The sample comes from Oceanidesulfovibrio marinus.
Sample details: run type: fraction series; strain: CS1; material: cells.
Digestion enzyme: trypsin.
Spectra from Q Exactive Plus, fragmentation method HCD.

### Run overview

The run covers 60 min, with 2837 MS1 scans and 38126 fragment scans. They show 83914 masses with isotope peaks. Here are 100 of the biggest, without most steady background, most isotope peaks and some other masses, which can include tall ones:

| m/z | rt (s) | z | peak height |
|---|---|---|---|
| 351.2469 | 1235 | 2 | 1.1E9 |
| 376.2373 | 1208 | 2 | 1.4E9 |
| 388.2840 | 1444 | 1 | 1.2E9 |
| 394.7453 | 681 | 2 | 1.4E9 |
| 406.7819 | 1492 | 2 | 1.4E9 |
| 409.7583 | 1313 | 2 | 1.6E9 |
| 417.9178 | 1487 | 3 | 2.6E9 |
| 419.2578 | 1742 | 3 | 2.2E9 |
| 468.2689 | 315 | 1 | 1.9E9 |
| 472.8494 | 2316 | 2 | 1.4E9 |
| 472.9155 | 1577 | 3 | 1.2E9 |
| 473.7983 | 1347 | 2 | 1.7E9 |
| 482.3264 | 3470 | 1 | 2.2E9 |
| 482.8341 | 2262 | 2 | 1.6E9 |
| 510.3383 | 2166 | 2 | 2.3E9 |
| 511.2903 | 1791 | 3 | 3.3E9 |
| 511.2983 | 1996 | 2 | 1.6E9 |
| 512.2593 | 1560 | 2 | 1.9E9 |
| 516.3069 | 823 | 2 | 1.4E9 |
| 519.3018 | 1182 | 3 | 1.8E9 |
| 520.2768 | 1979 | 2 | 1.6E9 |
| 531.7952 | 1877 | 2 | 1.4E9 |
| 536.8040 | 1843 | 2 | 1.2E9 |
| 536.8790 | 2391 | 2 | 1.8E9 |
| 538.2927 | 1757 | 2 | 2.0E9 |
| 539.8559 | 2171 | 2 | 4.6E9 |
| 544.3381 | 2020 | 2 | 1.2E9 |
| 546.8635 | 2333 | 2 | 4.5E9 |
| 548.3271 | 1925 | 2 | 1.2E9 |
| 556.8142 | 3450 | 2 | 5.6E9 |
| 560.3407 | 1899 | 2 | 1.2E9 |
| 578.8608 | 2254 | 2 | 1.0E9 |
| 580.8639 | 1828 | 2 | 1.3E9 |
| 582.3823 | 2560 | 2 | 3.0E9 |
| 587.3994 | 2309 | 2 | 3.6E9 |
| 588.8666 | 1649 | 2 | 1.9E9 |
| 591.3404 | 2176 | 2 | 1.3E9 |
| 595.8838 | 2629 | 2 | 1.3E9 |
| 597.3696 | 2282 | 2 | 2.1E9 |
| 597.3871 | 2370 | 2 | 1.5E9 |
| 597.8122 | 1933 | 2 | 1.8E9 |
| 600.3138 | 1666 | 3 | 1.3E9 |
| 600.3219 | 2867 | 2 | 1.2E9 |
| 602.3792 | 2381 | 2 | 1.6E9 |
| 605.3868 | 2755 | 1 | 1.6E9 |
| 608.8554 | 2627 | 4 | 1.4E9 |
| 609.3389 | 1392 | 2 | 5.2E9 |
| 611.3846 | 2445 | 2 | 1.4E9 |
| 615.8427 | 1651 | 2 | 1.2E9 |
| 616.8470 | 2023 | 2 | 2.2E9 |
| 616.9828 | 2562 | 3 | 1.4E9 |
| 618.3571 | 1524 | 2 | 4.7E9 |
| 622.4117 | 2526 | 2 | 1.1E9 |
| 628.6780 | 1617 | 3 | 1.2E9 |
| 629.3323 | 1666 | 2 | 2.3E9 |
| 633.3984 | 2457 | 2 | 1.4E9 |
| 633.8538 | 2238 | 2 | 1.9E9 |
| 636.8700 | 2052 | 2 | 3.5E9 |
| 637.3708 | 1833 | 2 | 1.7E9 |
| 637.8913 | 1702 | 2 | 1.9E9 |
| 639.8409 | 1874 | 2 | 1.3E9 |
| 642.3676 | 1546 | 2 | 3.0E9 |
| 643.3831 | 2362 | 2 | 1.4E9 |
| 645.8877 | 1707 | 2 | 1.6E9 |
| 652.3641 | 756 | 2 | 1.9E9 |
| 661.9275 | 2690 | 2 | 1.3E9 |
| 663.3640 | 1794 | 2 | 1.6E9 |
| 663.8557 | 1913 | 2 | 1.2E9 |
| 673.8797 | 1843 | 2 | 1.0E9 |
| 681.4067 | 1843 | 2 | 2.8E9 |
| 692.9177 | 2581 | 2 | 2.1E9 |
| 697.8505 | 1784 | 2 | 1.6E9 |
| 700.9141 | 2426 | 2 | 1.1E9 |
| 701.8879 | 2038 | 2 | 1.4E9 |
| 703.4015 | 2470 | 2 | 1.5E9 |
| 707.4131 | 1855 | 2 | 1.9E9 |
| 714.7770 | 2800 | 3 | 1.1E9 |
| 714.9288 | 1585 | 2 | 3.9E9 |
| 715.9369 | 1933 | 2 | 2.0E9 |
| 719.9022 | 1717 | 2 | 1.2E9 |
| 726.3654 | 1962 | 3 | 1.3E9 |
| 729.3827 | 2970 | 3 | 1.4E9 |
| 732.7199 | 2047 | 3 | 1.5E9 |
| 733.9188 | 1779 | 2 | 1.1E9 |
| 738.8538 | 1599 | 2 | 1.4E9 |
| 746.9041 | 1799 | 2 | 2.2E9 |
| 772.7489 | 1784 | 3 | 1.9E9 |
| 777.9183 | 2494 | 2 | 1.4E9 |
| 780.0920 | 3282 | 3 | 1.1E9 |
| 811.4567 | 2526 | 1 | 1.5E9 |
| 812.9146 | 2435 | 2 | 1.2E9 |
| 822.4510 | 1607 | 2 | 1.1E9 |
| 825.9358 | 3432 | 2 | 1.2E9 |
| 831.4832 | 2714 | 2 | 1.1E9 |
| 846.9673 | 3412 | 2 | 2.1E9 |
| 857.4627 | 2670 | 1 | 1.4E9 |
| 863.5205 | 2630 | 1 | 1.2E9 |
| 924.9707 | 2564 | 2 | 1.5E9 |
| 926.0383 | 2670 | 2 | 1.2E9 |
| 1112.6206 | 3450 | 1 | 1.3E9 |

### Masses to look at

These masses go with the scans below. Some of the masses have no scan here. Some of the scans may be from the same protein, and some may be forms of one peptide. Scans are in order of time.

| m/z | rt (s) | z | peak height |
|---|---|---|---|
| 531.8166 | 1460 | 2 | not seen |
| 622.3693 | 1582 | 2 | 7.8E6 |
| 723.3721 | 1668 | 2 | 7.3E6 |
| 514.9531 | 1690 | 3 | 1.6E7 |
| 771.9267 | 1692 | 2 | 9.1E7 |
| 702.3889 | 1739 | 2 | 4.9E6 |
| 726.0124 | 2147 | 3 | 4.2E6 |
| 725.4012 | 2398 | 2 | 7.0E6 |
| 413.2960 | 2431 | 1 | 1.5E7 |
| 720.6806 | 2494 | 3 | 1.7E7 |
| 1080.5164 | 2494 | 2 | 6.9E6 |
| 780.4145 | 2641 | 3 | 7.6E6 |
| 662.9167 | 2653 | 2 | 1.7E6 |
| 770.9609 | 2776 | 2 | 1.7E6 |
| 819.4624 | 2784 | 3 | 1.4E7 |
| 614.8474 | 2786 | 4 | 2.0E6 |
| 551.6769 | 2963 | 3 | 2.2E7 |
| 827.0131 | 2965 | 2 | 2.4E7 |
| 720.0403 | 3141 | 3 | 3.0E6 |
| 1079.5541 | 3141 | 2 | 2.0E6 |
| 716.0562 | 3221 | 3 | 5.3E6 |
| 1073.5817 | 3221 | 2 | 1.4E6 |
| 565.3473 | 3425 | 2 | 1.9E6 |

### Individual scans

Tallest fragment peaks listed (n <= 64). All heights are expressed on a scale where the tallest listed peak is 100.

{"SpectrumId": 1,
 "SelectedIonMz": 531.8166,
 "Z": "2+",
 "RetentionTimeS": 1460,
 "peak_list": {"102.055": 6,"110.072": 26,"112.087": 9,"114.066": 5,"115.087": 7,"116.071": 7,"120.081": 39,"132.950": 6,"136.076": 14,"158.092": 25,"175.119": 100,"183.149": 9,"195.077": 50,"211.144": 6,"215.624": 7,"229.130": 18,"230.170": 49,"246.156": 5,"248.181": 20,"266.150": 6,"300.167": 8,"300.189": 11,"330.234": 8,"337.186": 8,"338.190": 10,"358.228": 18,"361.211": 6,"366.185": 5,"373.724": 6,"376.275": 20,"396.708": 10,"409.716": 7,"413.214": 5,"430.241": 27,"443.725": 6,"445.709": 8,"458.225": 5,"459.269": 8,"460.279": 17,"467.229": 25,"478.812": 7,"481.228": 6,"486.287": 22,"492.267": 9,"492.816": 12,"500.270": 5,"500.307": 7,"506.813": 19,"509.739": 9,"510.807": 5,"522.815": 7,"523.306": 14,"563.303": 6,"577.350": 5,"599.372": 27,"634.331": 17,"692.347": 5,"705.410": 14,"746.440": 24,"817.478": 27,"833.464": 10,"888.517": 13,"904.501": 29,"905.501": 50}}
Top hit: (tmt)-QQLFAAR
How sure: secure, 99%
Explained peaks:
mz,ion
112.09,imm. R-NH3
120.08,imm. F
158.09,y1-NH3
175.12,y1
229.13,y2-NH3
230.17,intact tag
246.16,y2
300.17,y3-NH3
330.23,a1
358.23,b1
486.29,b2
522.82,p-H2O^2
523.31,p-NH3^2
577.35,y5
599.37,b3
705.41,y6
746.44,b4
817.48,b5
888.52,b6

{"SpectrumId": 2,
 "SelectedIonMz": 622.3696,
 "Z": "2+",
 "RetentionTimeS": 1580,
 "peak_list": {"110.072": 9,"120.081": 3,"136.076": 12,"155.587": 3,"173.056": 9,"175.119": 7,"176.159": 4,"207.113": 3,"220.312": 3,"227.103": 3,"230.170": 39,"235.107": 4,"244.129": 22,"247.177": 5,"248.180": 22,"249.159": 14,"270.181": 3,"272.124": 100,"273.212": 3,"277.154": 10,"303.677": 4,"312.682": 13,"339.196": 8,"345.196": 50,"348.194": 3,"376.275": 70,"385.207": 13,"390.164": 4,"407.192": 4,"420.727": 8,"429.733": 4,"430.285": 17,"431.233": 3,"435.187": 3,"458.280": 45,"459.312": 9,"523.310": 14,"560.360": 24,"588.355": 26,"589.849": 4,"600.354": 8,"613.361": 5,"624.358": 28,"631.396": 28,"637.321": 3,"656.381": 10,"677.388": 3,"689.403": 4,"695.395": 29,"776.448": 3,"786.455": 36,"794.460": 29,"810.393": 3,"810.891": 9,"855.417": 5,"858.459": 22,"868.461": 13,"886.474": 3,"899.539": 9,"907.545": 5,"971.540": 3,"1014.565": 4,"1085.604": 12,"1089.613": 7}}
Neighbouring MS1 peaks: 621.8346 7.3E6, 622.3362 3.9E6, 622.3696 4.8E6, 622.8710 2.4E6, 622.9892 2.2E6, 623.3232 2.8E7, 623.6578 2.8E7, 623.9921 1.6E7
Top hit: (tmt)-DLPTPDK(tmt)
How sure: secure, 98%
Explained peaks:
mz,ion
230.17,intact tag
345.20,b1
376.28,y1
430.29,a2
458.28,b2
588.36,y3
613.36,p-H2O^2
656.38,b4
689.40,y4
786.46,y5
868.46,b6
899.54,y6

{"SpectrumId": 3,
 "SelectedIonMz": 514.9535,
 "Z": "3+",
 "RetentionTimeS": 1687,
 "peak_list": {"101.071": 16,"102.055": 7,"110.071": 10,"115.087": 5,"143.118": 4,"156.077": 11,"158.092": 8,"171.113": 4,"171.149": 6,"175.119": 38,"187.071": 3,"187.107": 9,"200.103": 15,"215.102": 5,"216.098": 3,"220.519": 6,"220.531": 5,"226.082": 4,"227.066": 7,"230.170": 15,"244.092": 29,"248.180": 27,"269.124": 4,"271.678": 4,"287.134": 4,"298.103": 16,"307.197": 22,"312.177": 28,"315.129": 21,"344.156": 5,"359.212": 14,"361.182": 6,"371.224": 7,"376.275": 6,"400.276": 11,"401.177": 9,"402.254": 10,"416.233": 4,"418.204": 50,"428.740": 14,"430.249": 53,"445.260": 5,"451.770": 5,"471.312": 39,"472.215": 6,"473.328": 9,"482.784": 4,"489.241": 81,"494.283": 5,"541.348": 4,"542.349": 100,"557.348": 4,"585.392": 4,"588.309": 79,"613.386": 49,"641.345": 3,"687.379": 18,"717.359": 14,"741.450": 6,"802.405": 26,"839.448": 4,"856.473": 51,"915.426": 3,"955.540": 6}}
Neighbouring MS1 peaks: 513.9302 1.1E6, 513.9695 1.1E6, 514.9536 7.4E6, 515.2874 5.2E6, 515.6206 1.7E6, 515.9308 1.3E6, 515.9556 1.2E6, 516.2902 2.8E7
Top hit: (tmt)-GLAAAQDVVAGGER
How sure: secure, 99%
Explained peaks:
mz,ion
101.07,imm. Q
102.06,imm. E
143.12,int(VA-CO)
158.09,y1-NH3
171.11,int(VA)
175.12,y1
187.07,int(GE)
187.11,int(DV-CO)
200.10,int(AQ)
215.10,int(DV)
216.10,int(QD-CO)
230.17,intact tag
244.09,int(QD)
287.13,y2-NH3
315.13,int(AQD)
344.16,y3-NH3
361.18,y3
400.28,b2
401.18,y4-NH3
418.20,y4
471.31,b3
472.22,y5-NH3
489.24,y5
542.35,b4
585.39,a5
588.31,y6
613.39,b5
687.38,y7
741.45,b6
802.41,y8
839.45,b7-NH3
856.47,b7
955.54,b8

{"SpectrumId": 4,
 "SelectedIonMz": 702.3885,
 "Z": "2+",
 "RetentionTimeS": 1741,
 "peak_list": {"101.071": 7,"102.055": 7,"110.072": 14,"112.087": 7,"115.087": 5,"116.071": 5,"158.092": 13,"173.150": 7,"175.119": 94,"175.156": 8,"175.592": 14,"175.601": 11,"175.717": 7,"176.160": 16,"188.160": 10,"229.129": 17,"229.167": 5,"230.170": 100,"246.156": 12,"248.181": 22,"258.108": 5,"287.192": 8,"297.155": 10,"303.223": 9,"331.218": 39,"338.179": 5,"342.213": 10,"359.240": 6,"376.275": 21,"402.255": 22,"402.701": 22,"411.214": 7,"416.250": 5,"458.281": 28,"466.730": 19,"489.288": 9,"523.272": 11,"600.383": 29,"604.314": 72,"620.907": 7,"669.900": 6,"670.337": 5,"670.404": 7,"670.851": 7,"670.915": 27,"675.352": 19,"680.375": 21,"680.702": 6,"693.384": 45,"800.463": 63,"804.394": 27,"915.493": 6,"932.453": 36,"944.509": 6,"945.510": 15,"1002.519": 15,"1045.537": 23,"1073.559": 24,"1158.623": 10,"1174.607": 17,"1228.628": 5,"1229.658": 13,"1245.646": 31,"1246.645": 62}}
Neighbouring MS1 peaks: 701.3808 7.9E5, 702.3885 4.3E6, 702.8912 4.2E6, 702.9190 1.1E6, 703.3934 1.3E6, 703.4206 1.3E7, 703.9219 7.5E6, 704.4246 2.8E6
Top hit: (tmt)-TASDAEQLLAR
How sure: secure, 99%
Explained peaks:
mz,ion
101.07,imm. Q
102.06,imm. E
112.09,imm. R-NH3
158.09,y1-NH3
175.12,y1
229.13,y2-NH3
230.17,intact tag
246.16,y2
258.11,int(EQ)
303.22,a1
331.22,b1
342.21,y3-NH3
359.24,y3
402.26,b2
489.29,b3
600.38,y5
604.31,b4
675.35,b5
693.38,p-H2O^2
800.46,y7
804.39,b6
915.49,y8
932.45,b7
1002.52,y9
1045.54,b8
1073.56,y10
1158.62,b9
1229.66,b10

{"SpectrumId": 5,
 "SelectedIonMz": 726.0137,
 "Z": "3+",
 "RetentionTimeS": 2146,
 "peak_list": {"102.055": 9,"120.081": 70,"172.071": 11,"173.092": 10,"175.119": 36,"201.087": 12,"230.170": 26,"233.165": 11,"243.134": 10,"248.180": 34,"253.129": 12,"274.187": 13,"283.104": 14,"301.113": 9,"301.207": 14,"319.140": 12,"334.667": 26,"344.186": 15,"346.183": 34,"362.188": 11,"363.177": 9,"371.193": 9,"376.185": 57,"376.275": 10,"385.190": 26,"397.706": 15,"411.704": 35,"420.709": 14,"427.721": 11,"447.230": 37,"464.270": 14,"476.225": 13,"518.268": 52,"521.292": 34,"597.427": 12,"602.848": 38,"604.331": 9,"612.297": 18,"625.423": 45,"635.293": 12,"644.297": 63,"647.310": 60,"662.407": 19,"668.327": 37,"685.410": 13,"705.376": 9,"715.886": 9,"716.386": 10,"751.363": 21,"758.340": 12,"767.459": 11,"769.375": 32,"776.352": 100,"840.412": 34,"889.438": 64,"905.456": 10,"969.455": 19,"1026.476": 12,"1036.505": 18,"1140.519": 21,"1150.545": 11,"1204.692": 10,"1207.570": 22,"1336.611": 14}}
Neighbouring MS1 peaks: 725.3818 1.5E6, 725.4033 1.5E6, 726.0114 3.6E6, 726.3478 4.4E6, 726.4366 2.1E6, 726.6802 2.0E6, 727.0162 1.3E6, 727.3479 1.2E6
Top hit: (tmt)-AYGM(ox)TAEGNFLEEATGNR
How sure: secure, 99%
Explained peaks:
mz,ion
102.06,imm. E
120.08,imm. F
172.07,int(GN)
173.09,int(TA)
175.12,y1
201.09,int(AE)
230.17,intact tag
243.13,int(LE)
283.10,int(EGN-H2O)
301.11,int(EGN)
301.21,b1
319.14,int(GNF)
346.18,y3
447.23,y4
464.27,b2
518.27,y5
521.29,b3
604.33,b4-CH4SO
647.31,y6
668.33,b4
705.38,b5-CH4SO
751.36,b5-H2O
758.34,y7-H2O
769.38,b5
776.35,y7
840.41,b6
889.44,y8
905.46,b7-CH4SO
969.46,b7
1026.48,b8
1036.51,y9
1140.52,b9
1150.55,y10
1207.57,y11
1336.61,y12

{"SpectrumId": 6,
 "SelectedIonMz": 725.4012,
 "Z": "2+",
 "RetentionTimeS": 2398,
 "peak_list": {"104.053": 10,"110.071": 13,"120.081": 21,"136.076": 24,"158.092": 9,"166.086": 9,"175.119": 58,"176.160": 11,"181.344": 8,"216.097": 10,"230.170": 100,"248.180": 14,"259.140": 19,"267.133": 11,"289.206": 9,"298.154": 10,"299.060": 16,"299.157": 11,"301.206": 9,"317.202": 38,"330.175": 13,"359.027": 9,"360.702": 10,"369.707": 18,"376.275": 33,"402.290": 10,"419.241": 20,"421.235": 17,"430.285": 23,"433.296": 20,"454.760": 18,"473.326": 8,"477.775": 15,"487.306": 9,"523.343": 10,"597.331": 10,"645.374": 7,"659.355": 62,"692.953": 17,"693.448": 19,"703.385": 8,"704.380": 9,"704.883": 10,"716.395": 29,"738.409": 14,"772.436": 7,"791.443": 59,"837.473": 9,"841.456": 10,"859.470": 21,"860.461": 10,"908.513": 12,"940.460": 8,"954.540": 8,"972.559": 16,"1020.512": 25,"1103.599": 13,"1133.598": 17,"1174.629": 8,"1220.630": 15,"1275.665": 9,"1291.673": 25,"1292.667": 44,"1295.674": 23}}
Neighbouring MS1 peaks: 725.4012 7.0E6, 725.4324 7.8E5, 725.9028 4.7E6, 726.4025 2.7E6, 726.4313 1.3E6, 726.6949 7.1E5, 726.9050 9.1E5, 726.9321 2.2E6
Top hit: (tmt)-SLGGDLSLMATR
How sure: secure, 99%
Explained peaks:
mz,ion
104.05,imm. M
158.09,y1-NH3
175.12,y1
230.17,intact tag
259.14,y2-NH3
289.21,a1
317.20,b1
330.18,y3-NH3
402.29,a2
430.29,b2
487.31,b3
659.36,b5
716.40,p-H2O^2
772.44,b6
791.44,y7
841.46,b7-H2O
859.47,b7
954.54,b8-H2O
972.56,b8
1020.51,y10
1103.60,b9
1133.60,y11
1174.63,b10

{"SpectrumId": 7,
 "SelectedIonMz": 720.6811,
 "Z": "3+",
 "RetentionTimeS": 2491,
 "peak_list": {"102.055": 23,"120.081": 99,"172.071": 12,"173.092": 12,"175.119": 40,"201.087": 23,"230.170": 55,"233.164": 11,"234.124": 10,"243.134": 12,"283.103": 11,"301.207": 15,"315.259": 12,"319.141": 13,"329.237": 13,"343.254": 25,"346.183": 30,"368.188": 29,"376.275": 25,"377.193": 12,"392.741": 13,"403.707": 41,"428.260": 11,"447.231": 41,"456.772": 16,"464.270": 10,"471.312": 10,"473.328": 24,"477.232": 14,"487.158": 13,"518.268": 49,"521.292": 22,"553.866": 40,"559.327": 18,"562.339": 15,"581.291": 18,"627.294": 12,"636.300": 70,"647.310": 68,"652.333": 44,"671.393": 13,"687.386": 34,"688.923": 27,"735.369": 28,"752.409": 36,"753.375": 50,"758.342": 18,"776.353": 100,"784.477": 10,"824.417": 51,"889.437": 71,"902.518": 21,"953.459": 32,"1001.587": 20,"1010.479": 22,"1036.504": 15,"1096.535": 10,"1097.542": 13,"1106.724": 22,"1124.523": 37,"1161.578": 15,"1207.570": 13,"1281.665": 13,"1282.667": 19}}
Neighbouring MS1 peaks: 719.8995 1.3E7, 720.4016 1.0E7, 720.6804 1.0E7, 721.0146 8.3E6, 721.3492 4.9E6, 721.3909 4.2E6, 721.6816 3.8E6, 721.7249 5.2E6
Against scan 5, this peptide measures about 16.00 Da lighter. Shared peaks include that scan's y3, y4, y5, y6, y7, y8, y9 and y11. Moved by the same mass: scan 5's b4 to 652.33, b5 to 753.38, b6 to 824.42, b7 to 953.46, b8 to 1010.48.
Top hit: (tmt)-AYGMTAEGNFLEEATGNR
How sure: secure, 99%
Explained peaks:
mz,ion
102.06,imm. E
120.08,imm. F
172.07,int(GN)
173.09,int(TA)
175.12,y1
201.09,int(AE)
230.17,intact tag
243.13,int(LE)
301.21,b1
319.14,int(GNF)
346.18,y3
447.23,y4
464.27,b2
518.27,y5
521.29,b3
647.31,y6
652.33,b4
735.37,b5-H2O
753.38,b5
758.34,y7-H2O
776.35,y7
824.42,b6
889.44,y8
953.46,b7
1010.48,b8
1036.50,y9
1096.54,a9
1097.54,a9 13C
1124.52,b9
1207.57,y11

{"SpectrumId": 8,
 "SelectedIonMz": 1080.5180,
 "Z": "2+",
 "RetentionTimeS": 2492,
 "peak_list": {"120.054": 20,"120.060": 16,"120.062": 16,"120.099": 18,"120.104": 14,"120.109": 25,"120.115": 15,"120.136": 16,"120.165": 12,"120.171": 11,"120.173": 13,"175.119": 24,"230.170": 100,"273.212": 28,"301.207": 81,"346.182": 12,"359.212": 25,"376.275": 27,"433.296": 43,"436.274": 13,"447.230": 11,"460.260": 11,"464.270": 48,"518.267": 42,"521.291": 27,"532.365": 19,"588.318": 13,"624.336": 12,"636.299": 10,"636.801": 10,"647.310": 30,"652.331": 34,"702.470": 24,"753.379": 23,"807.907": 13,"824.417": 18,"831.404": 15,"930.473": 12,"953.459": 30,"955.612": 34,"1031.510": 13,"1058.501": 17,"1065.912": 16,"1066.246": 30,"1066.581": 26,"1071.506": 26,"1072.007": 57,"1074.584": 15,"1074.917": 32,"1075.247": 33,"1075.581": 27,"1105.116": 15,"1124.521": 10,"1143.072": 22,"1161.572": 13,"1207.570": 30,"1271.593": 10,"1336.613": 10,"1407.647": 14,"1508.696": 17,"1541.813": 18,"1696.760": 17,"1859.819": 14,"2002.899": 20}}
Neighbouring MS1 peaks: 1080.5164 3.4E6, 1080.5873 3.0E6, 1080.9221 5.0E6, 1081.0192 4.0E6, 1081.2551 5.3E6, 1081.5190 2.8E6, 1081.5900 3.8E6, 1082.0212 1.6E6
Same neutral mass as scan 7, in a different charge state and at about the same time. Recurring here: that scan's b7, b9, y1, y3, y4, y5, y6 and y11.
Top hit: (tmt)-AYGMTAEGNFLEEATGNR
How sure: secure, 99%
Explained peaks:
mz,ion
175.12,y1
230.17,intact tag
273.21,a1
301.21,b1
346.18,y3
436.27,a2
447.23,y4
464.27,b2
518.27,y5
521.29,b3
624.34,a4
647.31,y6
652.33,b4
753.38,b5
824.42,b6
953.46,b7
1071.51,p-H2O^2
1072.01,p-NH3^2
1124.52,b9
1207.57,y11
1271.59,b10
1336.61,y12
1407.65,y13
1508.70,y14
1696.76,y16
1859.82,y17
Likely also present: (tmt)-ETQGGEVTPSGWRPGSTTLNPGVGLVGK(tmt) [z=3] - y1 376.28, y2 433.30, b2 460.26, y3 532.37, b3 588.32, y5 702.47, b6 831.40, b7 930.47, y8 955.61

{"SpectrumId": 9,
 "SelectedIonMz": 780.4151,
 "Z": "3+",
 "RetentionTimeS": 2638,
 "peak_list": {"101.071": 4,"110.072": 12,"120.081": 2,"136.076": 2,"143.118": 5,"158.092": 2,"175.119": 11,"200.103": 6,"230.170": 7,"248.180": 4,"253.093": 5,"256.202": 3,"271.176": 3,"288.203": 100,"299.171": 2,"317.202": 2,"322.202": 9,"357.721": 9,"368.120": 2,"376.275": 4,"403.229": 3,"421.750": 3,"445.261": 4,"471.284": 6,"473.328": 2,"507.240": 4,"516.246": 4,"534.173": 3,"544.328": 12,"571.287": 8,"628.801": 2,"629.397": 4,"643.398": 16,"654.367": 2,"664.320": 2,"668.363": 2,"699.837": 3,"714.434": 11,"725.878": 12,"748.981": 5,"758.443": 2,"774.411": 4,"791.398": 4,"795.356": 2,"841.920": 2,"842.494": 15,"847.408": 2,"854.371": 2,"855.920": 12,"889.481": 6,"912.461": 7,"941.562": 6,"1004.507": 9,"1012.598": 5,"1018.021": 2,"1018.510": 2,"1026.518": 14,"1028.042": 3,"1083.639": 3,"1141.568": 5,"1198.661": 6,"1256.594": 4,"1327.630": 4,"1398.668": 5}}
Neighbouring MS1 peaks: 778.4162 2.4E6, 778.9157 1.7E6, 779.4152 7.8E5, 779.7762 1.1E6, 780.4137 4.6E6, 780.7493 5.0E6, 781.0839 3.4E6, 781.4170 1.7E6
Top hit: (tmt)-SQVVAQVAADHDMELIDIR
How sure: secure, 99%
Explained peaks:
mz,ion
101.07,imm. Q
110.07,imm. H
158.09,y1-NH3
175.12,y1
200.10,int(AQ)
230.17,intact tag
253.09,int(DH)
271.18,y2-NH3
288.20,y2
299.17,int(VAQ)
317.20,b1
368.12,int(DHD)
403.23,y3
445.26,b2
544.33,b3
571.29,y9^2
628.80,y10^2
629.40,y5
643.40,b4
664.32,y11^2
668.36,b11^2
699.84,y12^2
714.43,b5
725.88,b12^2
758.44,y6
774.41,p-H2O^3
791.40,b13^2
842.49,b6
847.41,b14-NH3^2
855.92,b14^2
889.48,y7
912.46,b15^2
941.56,b7
1004.51,y8
1012.60,b8
1026.52,b17^2
1083.64,b9
1141.57,y9
1198.66,b10
1256.59,y10
1327.63,y11
1398.67,y12

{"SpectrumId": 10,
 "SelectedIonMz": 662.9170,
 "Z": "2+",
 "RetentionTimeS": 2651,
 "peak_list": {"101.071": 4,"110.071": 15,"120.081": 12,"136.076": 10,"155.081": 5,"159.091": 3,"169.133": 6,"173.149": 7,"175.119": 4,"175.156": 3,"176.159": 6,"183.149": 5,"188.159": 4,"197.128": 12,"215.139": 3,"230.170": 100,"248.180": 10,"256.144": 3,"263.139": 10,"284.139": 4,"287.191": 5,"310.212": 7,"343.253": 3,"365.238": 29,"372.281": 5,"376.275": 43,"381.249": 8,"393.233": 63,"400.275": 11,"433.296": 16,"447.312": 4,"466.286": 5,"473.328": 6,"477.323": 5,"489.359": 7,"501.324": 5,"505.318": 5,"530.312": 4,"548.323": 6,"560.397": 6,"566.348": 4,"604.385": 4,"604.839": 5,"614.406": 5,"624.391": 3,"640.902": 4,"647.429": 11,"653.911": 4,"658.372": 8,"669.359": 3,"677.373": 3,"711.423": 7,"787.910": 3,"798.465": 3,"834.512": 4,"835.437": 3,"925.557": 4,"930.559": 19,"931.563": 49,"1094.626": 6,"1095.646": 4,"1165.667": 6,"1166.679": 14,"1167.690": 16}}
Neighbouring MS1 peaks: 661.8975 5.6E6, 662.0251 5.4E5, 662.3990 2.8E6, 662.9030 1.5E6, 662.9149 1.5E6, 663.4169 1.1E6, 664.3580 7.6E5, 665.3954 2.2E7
Top hit: (tmt)-GLTLSFTK(tmt)
How sure: secure, 99%
Explained peaks:
mz,ion
120.08,imm. F
230.17,intact tag
287.19,b1
372.28,a2
376.28,y1
400.28,b2
473.33,a3
477.32,y2
501.32,b3
614.41,b4
624.39,y3
653.91,p-H2O^2
711.42,y4
925.56,y6

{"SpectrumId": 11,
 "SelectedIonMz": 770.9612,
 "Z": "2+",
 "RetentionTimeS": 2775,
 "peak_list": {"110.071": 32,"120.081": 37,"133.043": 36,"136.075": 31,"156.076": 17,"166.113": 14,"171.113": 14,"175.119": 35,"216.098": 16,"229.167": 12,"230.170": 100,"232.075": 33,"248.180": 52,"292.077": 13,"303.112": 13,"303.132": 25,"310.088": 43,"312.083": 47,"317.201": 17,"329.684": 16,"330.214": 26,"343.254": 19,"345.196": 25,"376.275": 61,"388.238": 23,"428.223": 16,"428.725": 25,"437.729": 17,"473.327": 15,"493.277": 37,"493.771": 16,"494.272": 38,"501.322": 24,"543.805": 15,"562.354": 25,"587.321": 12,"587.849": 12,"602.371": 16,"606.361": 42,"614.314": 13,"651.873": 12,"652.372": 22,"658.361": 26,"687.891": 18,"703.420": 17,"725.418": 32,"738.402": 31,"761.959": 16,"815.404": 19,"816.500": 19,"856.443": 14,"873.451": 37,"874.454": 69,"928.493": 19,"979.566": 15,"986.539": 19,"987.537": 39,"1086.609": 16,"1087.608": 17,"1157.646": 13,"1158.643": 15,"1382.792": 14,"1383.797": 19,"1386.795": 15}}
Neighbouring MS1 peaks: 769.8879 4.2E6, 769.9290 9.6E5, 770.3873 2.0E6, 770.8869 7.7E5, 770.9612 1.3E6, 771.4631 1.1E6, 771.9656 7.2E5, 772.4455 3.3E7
Top hit: (tmt)-SALTTIYWK(tmt)
How sure: secure, 99%
Explained peaks:
mz,ion
136.08,imm. Y
230.17,intact tag
317.20,b1
376.28,y1
388.24,b2
473.33,a3
501.32,b3
562.35,y2
602.37,b4
703.42,b5
725.42,y3
761.96,p-H2O^2
816.50,b6
979.57,b7

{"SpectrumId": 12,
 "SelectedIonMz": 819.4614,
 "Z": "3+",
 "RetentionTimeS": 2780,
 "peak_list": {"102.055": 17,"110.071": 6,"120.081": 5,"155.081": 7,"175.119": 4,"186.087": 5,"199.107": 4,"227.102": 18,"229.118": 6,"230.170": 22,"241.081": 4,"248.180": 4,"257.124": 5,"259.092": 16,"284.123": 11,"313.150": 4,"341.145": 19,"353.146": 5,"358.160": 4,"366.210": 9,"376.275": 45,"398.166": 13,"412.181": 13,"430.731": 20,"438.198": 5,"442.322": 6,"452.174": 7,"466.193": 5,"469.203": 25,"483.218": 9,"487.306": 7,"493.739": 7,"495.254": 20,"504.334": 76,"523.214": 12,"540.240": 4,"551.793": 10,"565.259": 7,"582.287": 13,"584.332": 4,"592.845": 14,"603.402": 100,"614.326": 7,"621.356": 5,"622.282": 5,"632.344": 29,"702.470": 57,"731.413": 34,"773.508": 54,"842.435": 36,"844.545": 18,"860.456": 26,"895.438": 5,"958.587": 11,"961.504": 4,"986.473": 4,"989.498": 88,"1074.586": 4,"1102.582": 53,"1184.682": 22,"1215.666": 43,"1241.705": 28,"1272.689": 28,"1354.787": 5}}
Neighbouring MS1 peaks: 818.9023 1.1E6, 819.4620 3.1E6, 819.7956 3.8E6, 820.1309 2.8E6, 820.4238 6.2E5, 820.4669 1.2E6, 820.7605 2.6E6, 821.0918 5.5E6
Top hit: (tmt)-TTAEVEEILGPENAAVVQK(tmt)
How sure: secure, 99%
Explained peaks:
mz,ion
102.06,imm. E
155.08,int(GP)
186.09,int(NA)
199.11,int(PE-CO)
227.10,int(PE)
229.12,int(EV)
230.17,intact tag
241.08,int(EE-H2O)
257.12,int(NAA)
259.09,int(EE)
284.12,int(GPE)
341.15,int(PEN)
358.16,int(EVE)
376.28,y1
398.17,int(GPEN)
412.18,int(PENA)
483.22,int(PENAA)
487.31,y2-NH3
504.33,y2
582.29,int(PENAAV)
584.33,y9-NH3^2
592.85,y9^2
603.40,y3
621.36,y10^2
632.34,b4
702.47,y4
731.41,b5
773.51,y5
844.55,y6
860.46,b6
958.59,y7
961.50,a7
989.50,b7
1074.59,a8
1102.58,b8
1184.68,y9
1215.67,b9
1241.71,y10
1272.69,b10
1354.79,y11

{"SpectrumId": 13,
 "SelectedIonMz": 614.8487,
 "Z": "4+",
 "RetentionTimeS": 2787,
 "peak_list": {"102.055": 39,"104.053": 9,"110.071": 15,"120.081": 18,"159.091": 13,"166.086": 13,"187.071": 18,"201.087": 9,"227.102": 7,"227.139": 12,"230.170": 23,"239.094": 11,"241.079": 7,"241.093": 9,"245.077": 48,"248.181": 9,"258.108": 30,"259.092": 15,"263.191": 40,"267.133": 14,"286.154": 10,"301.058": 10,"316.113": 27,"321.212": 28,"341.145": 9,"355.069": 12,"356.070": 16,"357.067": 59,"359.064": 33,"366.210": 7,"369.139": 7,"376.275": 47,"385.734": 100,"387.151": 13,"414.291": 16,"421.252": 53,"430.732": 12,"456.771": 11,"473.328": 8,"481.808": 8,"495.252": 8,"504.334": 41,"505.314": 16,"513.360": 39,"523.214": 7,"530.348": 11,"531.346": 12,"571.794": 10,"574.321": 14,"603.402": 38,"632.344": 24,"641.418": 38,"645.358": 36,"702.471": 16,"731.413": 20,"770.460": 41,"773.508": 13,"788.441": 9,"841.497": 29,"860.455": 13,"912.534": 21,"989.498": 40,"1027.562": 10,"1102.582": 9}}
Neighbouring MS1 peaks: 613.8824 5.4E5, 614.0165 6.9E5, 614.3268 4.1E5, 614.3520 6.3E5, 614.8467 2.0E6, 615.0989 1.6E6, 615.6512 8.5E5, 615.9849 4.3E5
Same neutral mass as scan 12, in a different charge state and at about the same time. Shared peaks include scan 12's b6, b7, b8, y1, y2, y3, y4 and y5.
Top hit: (tmt)-TTAEVEEILGPENAAVVQK(tmt)
How sure: secure, 99%
Explained peaks:
mz,ion
102.06,imm. E
230.17,intact tag
376.28,y1
504.33,y2
603.40,y3
632.34,b4
702.47,y4
731.41,b5
773.51,y5
860.46,b6
989.50,b7
1102.58,b8

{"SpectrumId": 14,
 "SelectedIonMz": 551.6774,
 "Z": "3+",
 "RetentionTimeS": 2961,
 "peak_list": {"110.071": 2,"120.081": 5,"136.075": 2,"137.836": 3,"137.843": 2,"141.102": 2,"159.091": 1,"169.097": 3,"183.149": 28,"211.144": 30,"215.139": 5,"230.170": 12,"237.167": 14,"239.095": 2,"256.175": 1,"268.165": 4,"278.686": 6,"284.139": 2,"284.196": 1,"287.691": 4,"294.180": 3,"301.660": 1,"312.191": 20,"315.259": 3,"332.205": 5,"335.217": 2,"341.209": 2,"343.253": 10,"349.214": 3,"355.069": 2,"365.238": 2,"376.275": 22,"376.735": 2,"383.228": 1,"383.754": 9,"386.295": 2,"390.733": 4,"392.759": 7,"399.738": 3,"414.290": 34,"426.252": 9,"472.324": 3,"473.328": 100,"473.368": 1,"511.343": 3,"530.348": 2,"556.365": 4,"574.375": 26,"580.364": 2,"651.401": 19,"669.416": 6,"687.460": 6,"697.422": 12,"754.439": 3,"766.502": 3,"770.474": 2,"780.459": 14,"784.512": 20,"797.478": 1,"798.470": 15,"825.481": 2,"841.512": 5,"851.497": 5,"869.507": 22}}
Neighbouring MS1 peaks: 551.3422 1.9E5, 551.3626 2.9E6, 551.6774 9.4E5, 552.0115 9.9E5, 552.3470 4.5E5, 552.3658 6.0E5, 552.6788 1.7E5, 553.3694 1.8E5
Top hit: (tmt)-IAPWTAPLTPK(tmt)
How sure: secure, 99%
Explained peaks:
mz,ion
141.10,int(AP-CO)
159.09,imm. W
169.10,int(AP)
183.15,int(PL-CO)
211.14,int(PL)
215.14,int(LT)
230.17,intact tag
237.17,y2^2
278.69,y3-H2O^2
284.14,int(PW)
287.69,y3^2
294.18,int(PLT-H2O)
312.19,int(PLT)
315.26,a1
343.25,b1
376.28,y1
383.23,int(TAPL)
383.75,y5-H2O^2
386.30,a2
392.76,y5^2
414.29,b2
473.33,y2
511.34,b3
556.37,y3-H2O
574.38,y3
687.46,y4
697.42,b4
766.50,y5-H2O
770.47,a5
780.46,b5-H2O
784.51,y5
798.47,b5
841.51,a6
851.50,b6-H2O
869.51,b6

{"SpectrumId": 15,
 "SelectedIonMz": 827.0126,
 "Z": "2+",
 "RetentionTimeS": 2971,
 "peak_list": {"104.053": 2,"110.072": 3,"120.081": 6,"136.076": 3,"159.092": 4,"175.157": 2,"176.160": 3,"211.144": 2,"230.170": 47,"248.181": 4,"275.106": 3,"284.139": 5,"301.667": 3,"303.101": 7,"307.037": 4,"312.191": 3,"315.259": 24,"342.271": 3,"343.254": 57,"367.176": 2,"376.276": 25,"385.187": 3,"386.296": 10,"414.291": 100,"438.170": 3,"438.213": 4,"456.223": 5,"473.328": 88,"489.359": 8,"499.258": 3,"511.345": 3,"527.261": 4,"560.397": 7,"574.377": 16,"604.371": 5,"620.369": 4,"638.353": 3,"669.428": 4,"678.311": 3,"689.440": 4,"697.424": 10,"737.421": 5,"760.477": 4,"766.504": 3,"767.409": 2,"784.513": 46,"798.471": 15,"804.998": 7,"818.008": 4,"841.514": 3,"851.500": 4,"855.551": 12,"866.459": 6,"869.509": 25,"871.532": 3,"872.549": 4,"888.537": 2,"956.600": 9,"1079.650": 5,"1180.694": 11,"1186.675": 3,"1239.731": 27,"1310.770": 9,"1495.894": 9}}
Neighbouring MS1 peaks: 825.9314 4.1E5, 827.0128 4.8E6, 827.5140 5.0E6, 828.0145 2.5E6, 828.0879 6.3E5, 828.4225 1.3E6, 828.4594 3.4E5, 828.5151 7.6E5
Same neutral mass as scan 14, at another charge and at about the same time. Shared peaks include that scan's b3, b4, b5, b6, y1, y2, y3 and y5.
Top hit: (tmt)-IAPWTAPLTPK(tmt)
How sure: secure, 99%
Explained peaks:
mz,ion
159.09,imm. W
211.14,int(PL)
230.17,intact tag
284.14,int(PW)
312.19,int(PLT)
315.26,a1
343.25,b1
367.18,int(PWT-H2O)
376.28,y1
385.19,int(PWT)
386.30,a2
414.29,b2
456.22,int(APWT)
473.33,y2
511.35,b3
574.38,y3
620.37,y9^2
669.43,a4
697.42,b4
766.50,y5-H2O
784.51,y5
798.47,b5
818.01,p-H2O^2
841.51,a6
851.50,b6-H2O
855.55,y6
869.51,b6
956.60,y7
1079.65,b8
1180.69,b9
1239.73,y9
1310.77,y10

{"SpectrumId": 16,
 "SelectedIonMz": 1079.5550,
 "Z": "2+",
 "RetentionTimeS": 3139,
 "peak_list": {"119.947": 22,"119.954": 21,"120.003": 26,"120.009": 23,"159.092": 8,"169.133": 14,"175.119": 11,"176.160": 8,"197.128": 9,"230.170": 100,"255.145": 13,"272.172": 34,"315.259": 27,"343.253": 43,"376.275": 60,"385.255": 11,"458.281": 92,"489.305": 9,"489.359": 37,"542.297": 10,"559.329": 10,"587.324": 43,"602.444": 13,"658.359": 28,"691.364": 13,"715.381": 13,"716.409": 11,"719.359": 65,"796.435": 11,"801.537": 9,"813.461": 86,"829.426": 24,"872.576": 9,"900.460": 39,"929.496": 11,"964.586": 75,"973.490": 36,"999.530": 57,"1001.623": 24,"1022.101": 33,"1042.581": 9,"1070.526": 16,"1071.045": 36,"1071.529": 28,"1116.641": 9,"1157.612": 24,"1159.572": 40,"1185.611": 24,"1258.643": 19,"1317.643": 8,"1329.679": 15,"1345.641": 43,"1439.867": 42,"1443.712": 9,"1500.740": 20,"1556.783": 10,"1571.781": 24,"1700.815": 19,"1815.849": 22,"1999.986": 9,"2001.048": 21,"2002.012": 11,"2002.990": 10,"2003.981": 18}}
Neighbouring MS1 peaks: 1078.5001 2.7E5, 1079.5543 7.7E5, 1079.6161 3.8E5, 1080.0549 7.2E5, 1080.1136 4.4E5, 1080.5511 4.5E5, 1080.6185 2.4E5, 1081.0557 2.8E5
Top hit: (tmt)-IDEAGNAVWC(cam)PPSFLPR
How sure: secure, 99%
Explained peaks:
mz,ion
159.09,imm. W
175.12,y1
230.17,intact tag
255.15,y2-NH3
272.17,y2
315.26,a1
343.25,b1
385.26,y3
458.28,b2
542.30,int(PPSFL)
559.33,a3
587.32,b3
658.36,b4
715.38,b5
716.41,y6
796.44,y7-NH3
813.46,y7
829.43,b6
900.46,b7
973.49,y8
999.53,b8
1071.05,p-NH3^2
1157.61,a9
1159.57,y9
1185.61,b9
1258.64,y10
1317.64,a10
1329.68,y11
1345.64,b10
1443.71,y12
1500.74,y13
1571.78,y14
1700.82,y15
1815.85,y16

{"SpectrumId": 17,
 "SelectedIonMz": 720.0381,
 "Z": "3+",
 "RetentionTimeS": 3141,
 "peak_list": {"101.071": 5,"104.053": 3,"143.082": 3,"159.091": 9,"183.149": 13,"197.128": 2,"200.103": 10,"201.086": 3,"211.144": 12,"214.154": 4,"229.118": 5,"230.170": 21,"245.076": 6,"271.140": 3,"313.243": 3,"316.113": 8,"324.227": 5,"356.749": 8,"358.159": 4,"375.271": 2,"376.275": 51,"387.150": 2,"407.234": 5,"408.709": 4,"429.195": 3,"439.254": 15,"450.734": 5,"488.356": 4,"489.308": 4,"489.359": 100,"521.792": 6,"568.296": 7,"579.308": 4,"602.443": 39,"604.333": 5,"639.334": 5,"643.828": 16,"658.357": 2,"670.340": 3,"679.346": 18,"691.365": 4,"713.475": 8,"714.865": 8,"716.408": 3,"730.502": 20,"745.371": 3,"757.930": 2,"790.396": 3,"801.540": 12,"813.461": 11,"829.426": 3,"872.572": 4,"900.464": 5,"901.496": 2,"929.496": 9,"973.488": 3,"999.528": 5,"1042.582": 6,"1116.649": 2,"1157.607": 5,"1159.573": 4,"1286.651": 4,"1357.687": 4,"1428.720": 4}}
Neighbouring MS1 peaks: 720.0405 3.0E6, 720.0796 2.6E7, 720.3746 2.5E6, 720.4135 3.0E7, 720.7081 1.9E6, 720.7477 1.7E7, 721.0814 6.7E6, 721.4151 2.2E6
Same neutral mass as scan 16, in a different charge state and at about the same time. Recurring here: scan 16's b4, b6, b7, b8, y6, y7, y8 and y9.
Top hit: (tmt)-IDEAGNAVWC(cam)PPSFLPR
How sure: probable, 90%
Explained peaks:
mz,ion
159.09,imm. W
230.17,intact tag
407.23,y7^2
658.36,b4
716.41,y6
813.46,y7
829.43,b6
900.46,b7
973.49,y8
999.53,b8
1159.57,y9

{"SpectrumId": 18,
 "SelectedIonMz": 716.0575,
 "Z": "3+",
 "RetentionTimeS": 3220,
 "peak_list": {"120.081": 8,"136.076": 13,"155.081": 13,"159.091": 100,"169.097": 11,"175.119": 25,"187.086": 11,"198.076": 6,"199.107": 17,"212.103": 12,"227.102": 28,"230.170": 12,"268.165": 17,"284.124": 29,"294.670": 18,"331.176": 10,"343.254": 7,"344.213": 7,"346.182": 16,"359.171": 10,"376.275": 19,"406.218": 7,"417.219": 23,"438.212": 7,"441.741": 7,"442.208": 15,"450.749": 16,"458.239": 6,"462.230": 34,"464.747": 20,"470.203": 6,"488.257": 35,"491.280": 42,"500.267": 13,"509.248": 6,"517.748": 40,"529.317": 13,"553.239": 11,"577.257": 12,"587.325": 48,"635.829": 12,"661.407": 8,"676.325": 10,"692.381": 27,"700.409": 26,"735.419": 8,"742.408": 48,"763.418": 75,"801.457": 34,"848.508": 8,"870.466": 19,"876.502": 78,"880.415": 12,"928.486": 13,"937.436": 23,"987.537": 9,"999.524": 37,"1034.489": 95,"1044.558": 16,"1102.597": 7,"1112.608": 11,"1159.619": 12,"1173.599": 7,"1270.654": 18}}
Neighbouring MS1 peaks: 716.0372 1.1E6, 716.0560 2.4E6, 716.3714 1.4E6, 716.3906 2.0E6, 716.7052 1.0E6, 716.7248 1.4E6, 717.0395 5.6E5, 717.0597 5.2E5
Top hit: (tmt)-LGEYALPEGWTIVAAGNR
How sure: secure, 99%
Explained peaks:
mz,ion
136.08,imm. Y
159.09,imm. W
175.12,y1
199.11,int(PE-CO)
227.10,int(PE)
230.17,intact tag
284.12,int(PEG)
343.25,b1
346.18,y3
417.22,y4
458.24,int(GWTI)
470.20,int(PEGW)
488.26,y5
529.32,b3
587.33,y6
635.83,y12^2
692.38,b4
700.41,y7
735.42,a5
763.42,b5
801.46,y8
848.51,a6
876.50,b6
987.54,y9
1044.56,y10
1102.60,b8
1159.62,b9
1173.60,y11
1270.65,y12
Likely also present: (tmt)-NFPPGWALPGGFVDTGER [z=3] - y4 462.23, b2 491.28, y5 577.26, y6 676.33, b5 742.41, y8 880.42, b6 928.49, y9 937.44, b7 999.52, y10 1034.49, b8 1112.61

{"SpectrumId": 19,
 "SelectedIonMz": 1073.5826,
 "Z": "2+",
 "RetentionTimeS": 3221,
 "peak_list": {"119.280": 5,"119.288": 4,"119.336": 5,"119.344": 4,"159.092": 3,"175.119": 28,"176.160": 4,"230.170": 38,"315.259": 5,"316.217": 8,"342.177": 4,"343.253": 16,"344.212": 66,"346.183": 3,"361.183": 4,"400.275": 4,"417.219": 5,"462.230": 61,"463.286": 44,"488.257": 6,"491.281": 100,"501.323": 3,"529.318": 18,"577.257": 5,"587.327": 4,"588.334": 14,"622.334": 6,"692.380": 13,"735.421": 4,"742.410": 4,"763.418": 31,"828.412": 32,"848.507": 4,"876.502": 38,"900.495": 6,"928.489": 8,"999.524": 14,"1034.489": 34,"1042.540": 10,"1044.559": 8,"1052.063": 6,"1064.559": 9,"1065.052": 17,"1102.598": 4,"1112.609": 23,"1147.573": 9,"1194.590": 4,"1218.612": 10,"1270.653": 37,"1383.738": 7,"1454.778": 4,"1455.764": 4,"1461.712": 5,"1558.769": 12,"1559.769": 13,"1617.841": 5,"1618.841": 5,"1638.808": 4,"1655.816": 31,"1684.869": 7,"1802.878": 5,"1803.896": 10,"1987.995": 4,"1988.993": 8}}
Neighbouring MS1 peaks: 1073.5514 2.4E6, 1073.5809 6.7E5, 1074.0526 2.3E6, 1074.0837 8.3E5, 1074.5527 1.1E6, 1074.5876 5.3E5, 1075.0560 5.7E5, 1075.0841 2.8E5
The same neutral mass as scan 18, in a different charge state and at about the same time. Shared peaks include that scan's b8, y1, y3, y4, y5, y6, y10 and y12.
Top hit: (tmt)-LGEYALPEGWTIVAAGNR
How sure: secure, 99%
Explained peaks:
mz,ion
159.09,imm. W
175.12,y1
230.17,intact tag
315.26,a1
343.25,b1
346.18,y3
400.28,b2
417.22,y4
488.26,y5
501.32,a3
529.32,b3
587.33,y6
692.38,b4
735.42,a5
763.42,b5
848.51,a6
876.50,b6
1044.56,y10
1102.60,b8
1270.65,y12
1383.74,y13
1454.78,y14
1617.84,y15
1618.84,y15 13C
1803.90,y17
Likely also present: (tmt)-NFPPGWALPGGFVDTGER [z=2] - y3 361.18, y4 462.23, b2 491.28, y5 577.26, b3 588.33, b5 742.41, b6 928.49, b7 999.52, y10 1034.49, b8 1112.61, y11 1147.57, y12 1218.61, y14 1461.71, y15 1558.77, y16 1655.82, b14 1684.87, y17 1802.88

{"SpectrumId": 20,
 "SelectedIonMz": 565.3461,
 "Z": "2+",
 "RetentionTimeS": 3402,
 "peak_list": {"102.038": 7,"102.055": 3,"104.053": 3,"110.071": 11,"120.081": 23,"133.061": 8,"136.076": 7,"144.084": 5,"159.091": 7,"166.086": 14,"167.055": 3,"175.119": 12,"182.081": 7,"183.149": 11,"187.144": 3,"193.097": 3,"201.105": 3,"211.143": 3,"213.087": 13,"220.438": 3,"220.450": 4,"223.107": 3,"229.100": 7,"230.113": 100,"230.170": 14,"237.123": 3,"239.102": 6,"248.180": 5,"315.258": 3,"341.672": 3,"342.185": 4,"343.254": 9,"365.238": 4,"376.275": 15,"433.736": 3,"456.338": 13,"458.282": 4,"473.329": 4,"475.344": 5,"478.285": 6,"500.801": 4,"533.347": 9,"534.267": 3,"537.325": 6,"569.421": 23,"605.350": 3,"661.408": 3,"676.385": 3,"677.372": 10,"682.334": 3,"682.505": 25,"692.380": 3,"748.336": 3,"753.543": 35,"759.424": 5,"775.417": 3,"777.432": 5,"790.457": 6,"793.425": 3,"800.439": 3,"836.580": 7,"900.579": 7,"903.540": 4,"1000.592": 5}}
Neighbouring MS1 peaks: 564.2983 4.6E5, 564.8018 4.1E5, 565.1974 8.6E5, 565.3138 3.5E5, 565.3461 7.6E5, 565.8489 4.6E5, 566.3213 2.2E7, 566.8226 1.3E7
Top hit: (tmt)-LLILAM(ox)PN
How sure: secure, 99%
Explained peaks:
mz,ion
104.05,imm. M
133.06,y1
213.09,y2-NH3
230.11,y2
230.17,intact tag
315.26,a1
343.25,b1
456.34,b2
533.35,p-CH4SO^2
569.42,b3
682.51,b4
753.54,b5
836.58,b6-CH4SO
900.58,b6

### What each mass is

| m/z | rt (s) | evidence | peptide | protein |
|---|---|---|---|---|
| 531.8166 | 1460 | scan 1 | (tmt)-QQLFAAR | Thioredoxin domain-containing protein (A0ABX6NIV0) |
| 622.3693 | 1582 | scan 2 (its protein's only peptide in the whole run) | (tmt)-DLPTPDK(tmt) | HAMP domain-containing protein (A0ABX6NMG9) (rests on one peptide) |
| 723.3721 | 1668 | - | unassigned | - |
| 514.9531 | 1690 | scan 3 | (tmt)-GLAAAQDVVAGGER | panC |
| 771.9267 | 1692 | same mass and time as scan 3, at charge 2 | (tmt)-GLAAAQDVVAGGER | panC |
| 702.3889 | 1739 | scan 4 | (tmt)-TASDAEQLLAR | Thioredoxin domain-containing protein (A0ABX6NIV0) |
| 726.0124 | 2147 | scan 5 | (tmt)-AYGM(ox)TAEGNFLEEATGNR | Thioredoxin domain-containing protein (A0ABX6NIV0) |
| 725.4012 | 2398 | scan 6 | (tmt)-SLGGDLSLMATR | Sensory/regulatory protein RpfC (A0A6P1ZGW1) |
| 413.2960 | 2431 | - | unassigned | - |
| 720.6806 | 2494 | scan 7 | (tmt)-AYGMTAEGNFLEEATGNR | Thioredoxin domain-containing protein (A0ABX6NIV0) |
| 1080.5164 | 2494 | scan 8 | (tmt)-AYGMTAEGNFLEEATGNR | Thioredoxin domain-containing protein (A0ABX6NIV0) |
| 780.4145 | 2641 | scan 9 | (tmt)-SQVVAQVAADHDMELIDIR | MoxR family ATPase (A0ABX6NEF7) |
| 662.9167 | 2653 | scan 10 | (tmt)-GLTLSFTK(tmt) | Sensory/regulatory protein RpfC (A0A6P1ZGW1) |
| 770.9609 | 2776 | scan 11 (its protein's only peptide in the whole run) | (tmt)-SALTTIYWK(tmt) | DUF2142 domain-containing protein (A0A6P1ZKP5) (rests on one peptide) |
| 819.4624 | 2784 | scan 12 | (tmt)-TTAEVEEILGPENAAVVQK(tmt) | Thioredoxin domain-containing protein (A0ABX6NIV0) |
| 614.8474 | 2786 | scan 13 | (tmt)-TTAEVEEILGPENAAVVQK(tmt) | Thioredoxin domain-containing protein (A0ABX6NIV0) |
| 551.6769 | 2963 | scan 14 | (tmt)-IAPWTAPLTPK(tmt) | Thioredoxin domain-containing protein (A0ABX6NIV0) |
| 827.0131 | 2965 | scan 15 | (tmt)-IAPWTAPLTPK(tmt) | Thioredoxin domain-containing protein (A0ABX6NIV0) |
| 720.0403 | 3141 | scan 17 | (tmt)-IDEAGNAVWC(cam)PPSFLPR | MoxR family ATPase (A0ABX6NEF7) |
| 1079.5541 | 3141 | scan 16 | (tmt)-IDEAGNAVWC(cam)PPSFLPR | MoxR family ATPase (A0ABX6NEF7) |
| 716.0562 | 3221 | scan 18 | (tmt)-LGEYALPEGWTIVAAGNR | MoxR family ATPase (A0ABX6NEF7) |
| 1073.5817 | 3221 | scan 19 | (tmt)-LGEYALPEGWTIVAAGNR | MoxR family ATPase (A0ABX6NEF7) |
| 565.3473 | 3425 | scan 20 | (tmt)-LLILAM(ox)PN | panC |

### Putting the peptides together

- Scans 1, 4, 5, 7, 8, 12, 13, 14 and 15: 5 peptides of Thioredoxin domain-containing protein (E8L03_17265, A0ABX6NIV0). These scans cover residues 336-372, 407-413, 534-544 and 653-663 of its 696 residues.
- Scans 3 and 20: 2 peptides of Pantothenate synthetase (panC, A0ABX6NH73). These scans cover residues 135-142 and 205-218 of its 290 residues.
- Scans 6 and 10: 2 peptides of Sensory/regulatory protein RpfC (DQK91_09240, A0A6P1ZGW1). These scans cover residues 266-277 and 599-606 of its 916 residues.
- Scans 9, 16, 17, 18 and 19: 3 peptides of MoxR family ATPase (E8L03_08680, A0ABX6NEF7). These scans cover residues 31-49, 64-80 and 111-128 of its 328 residues.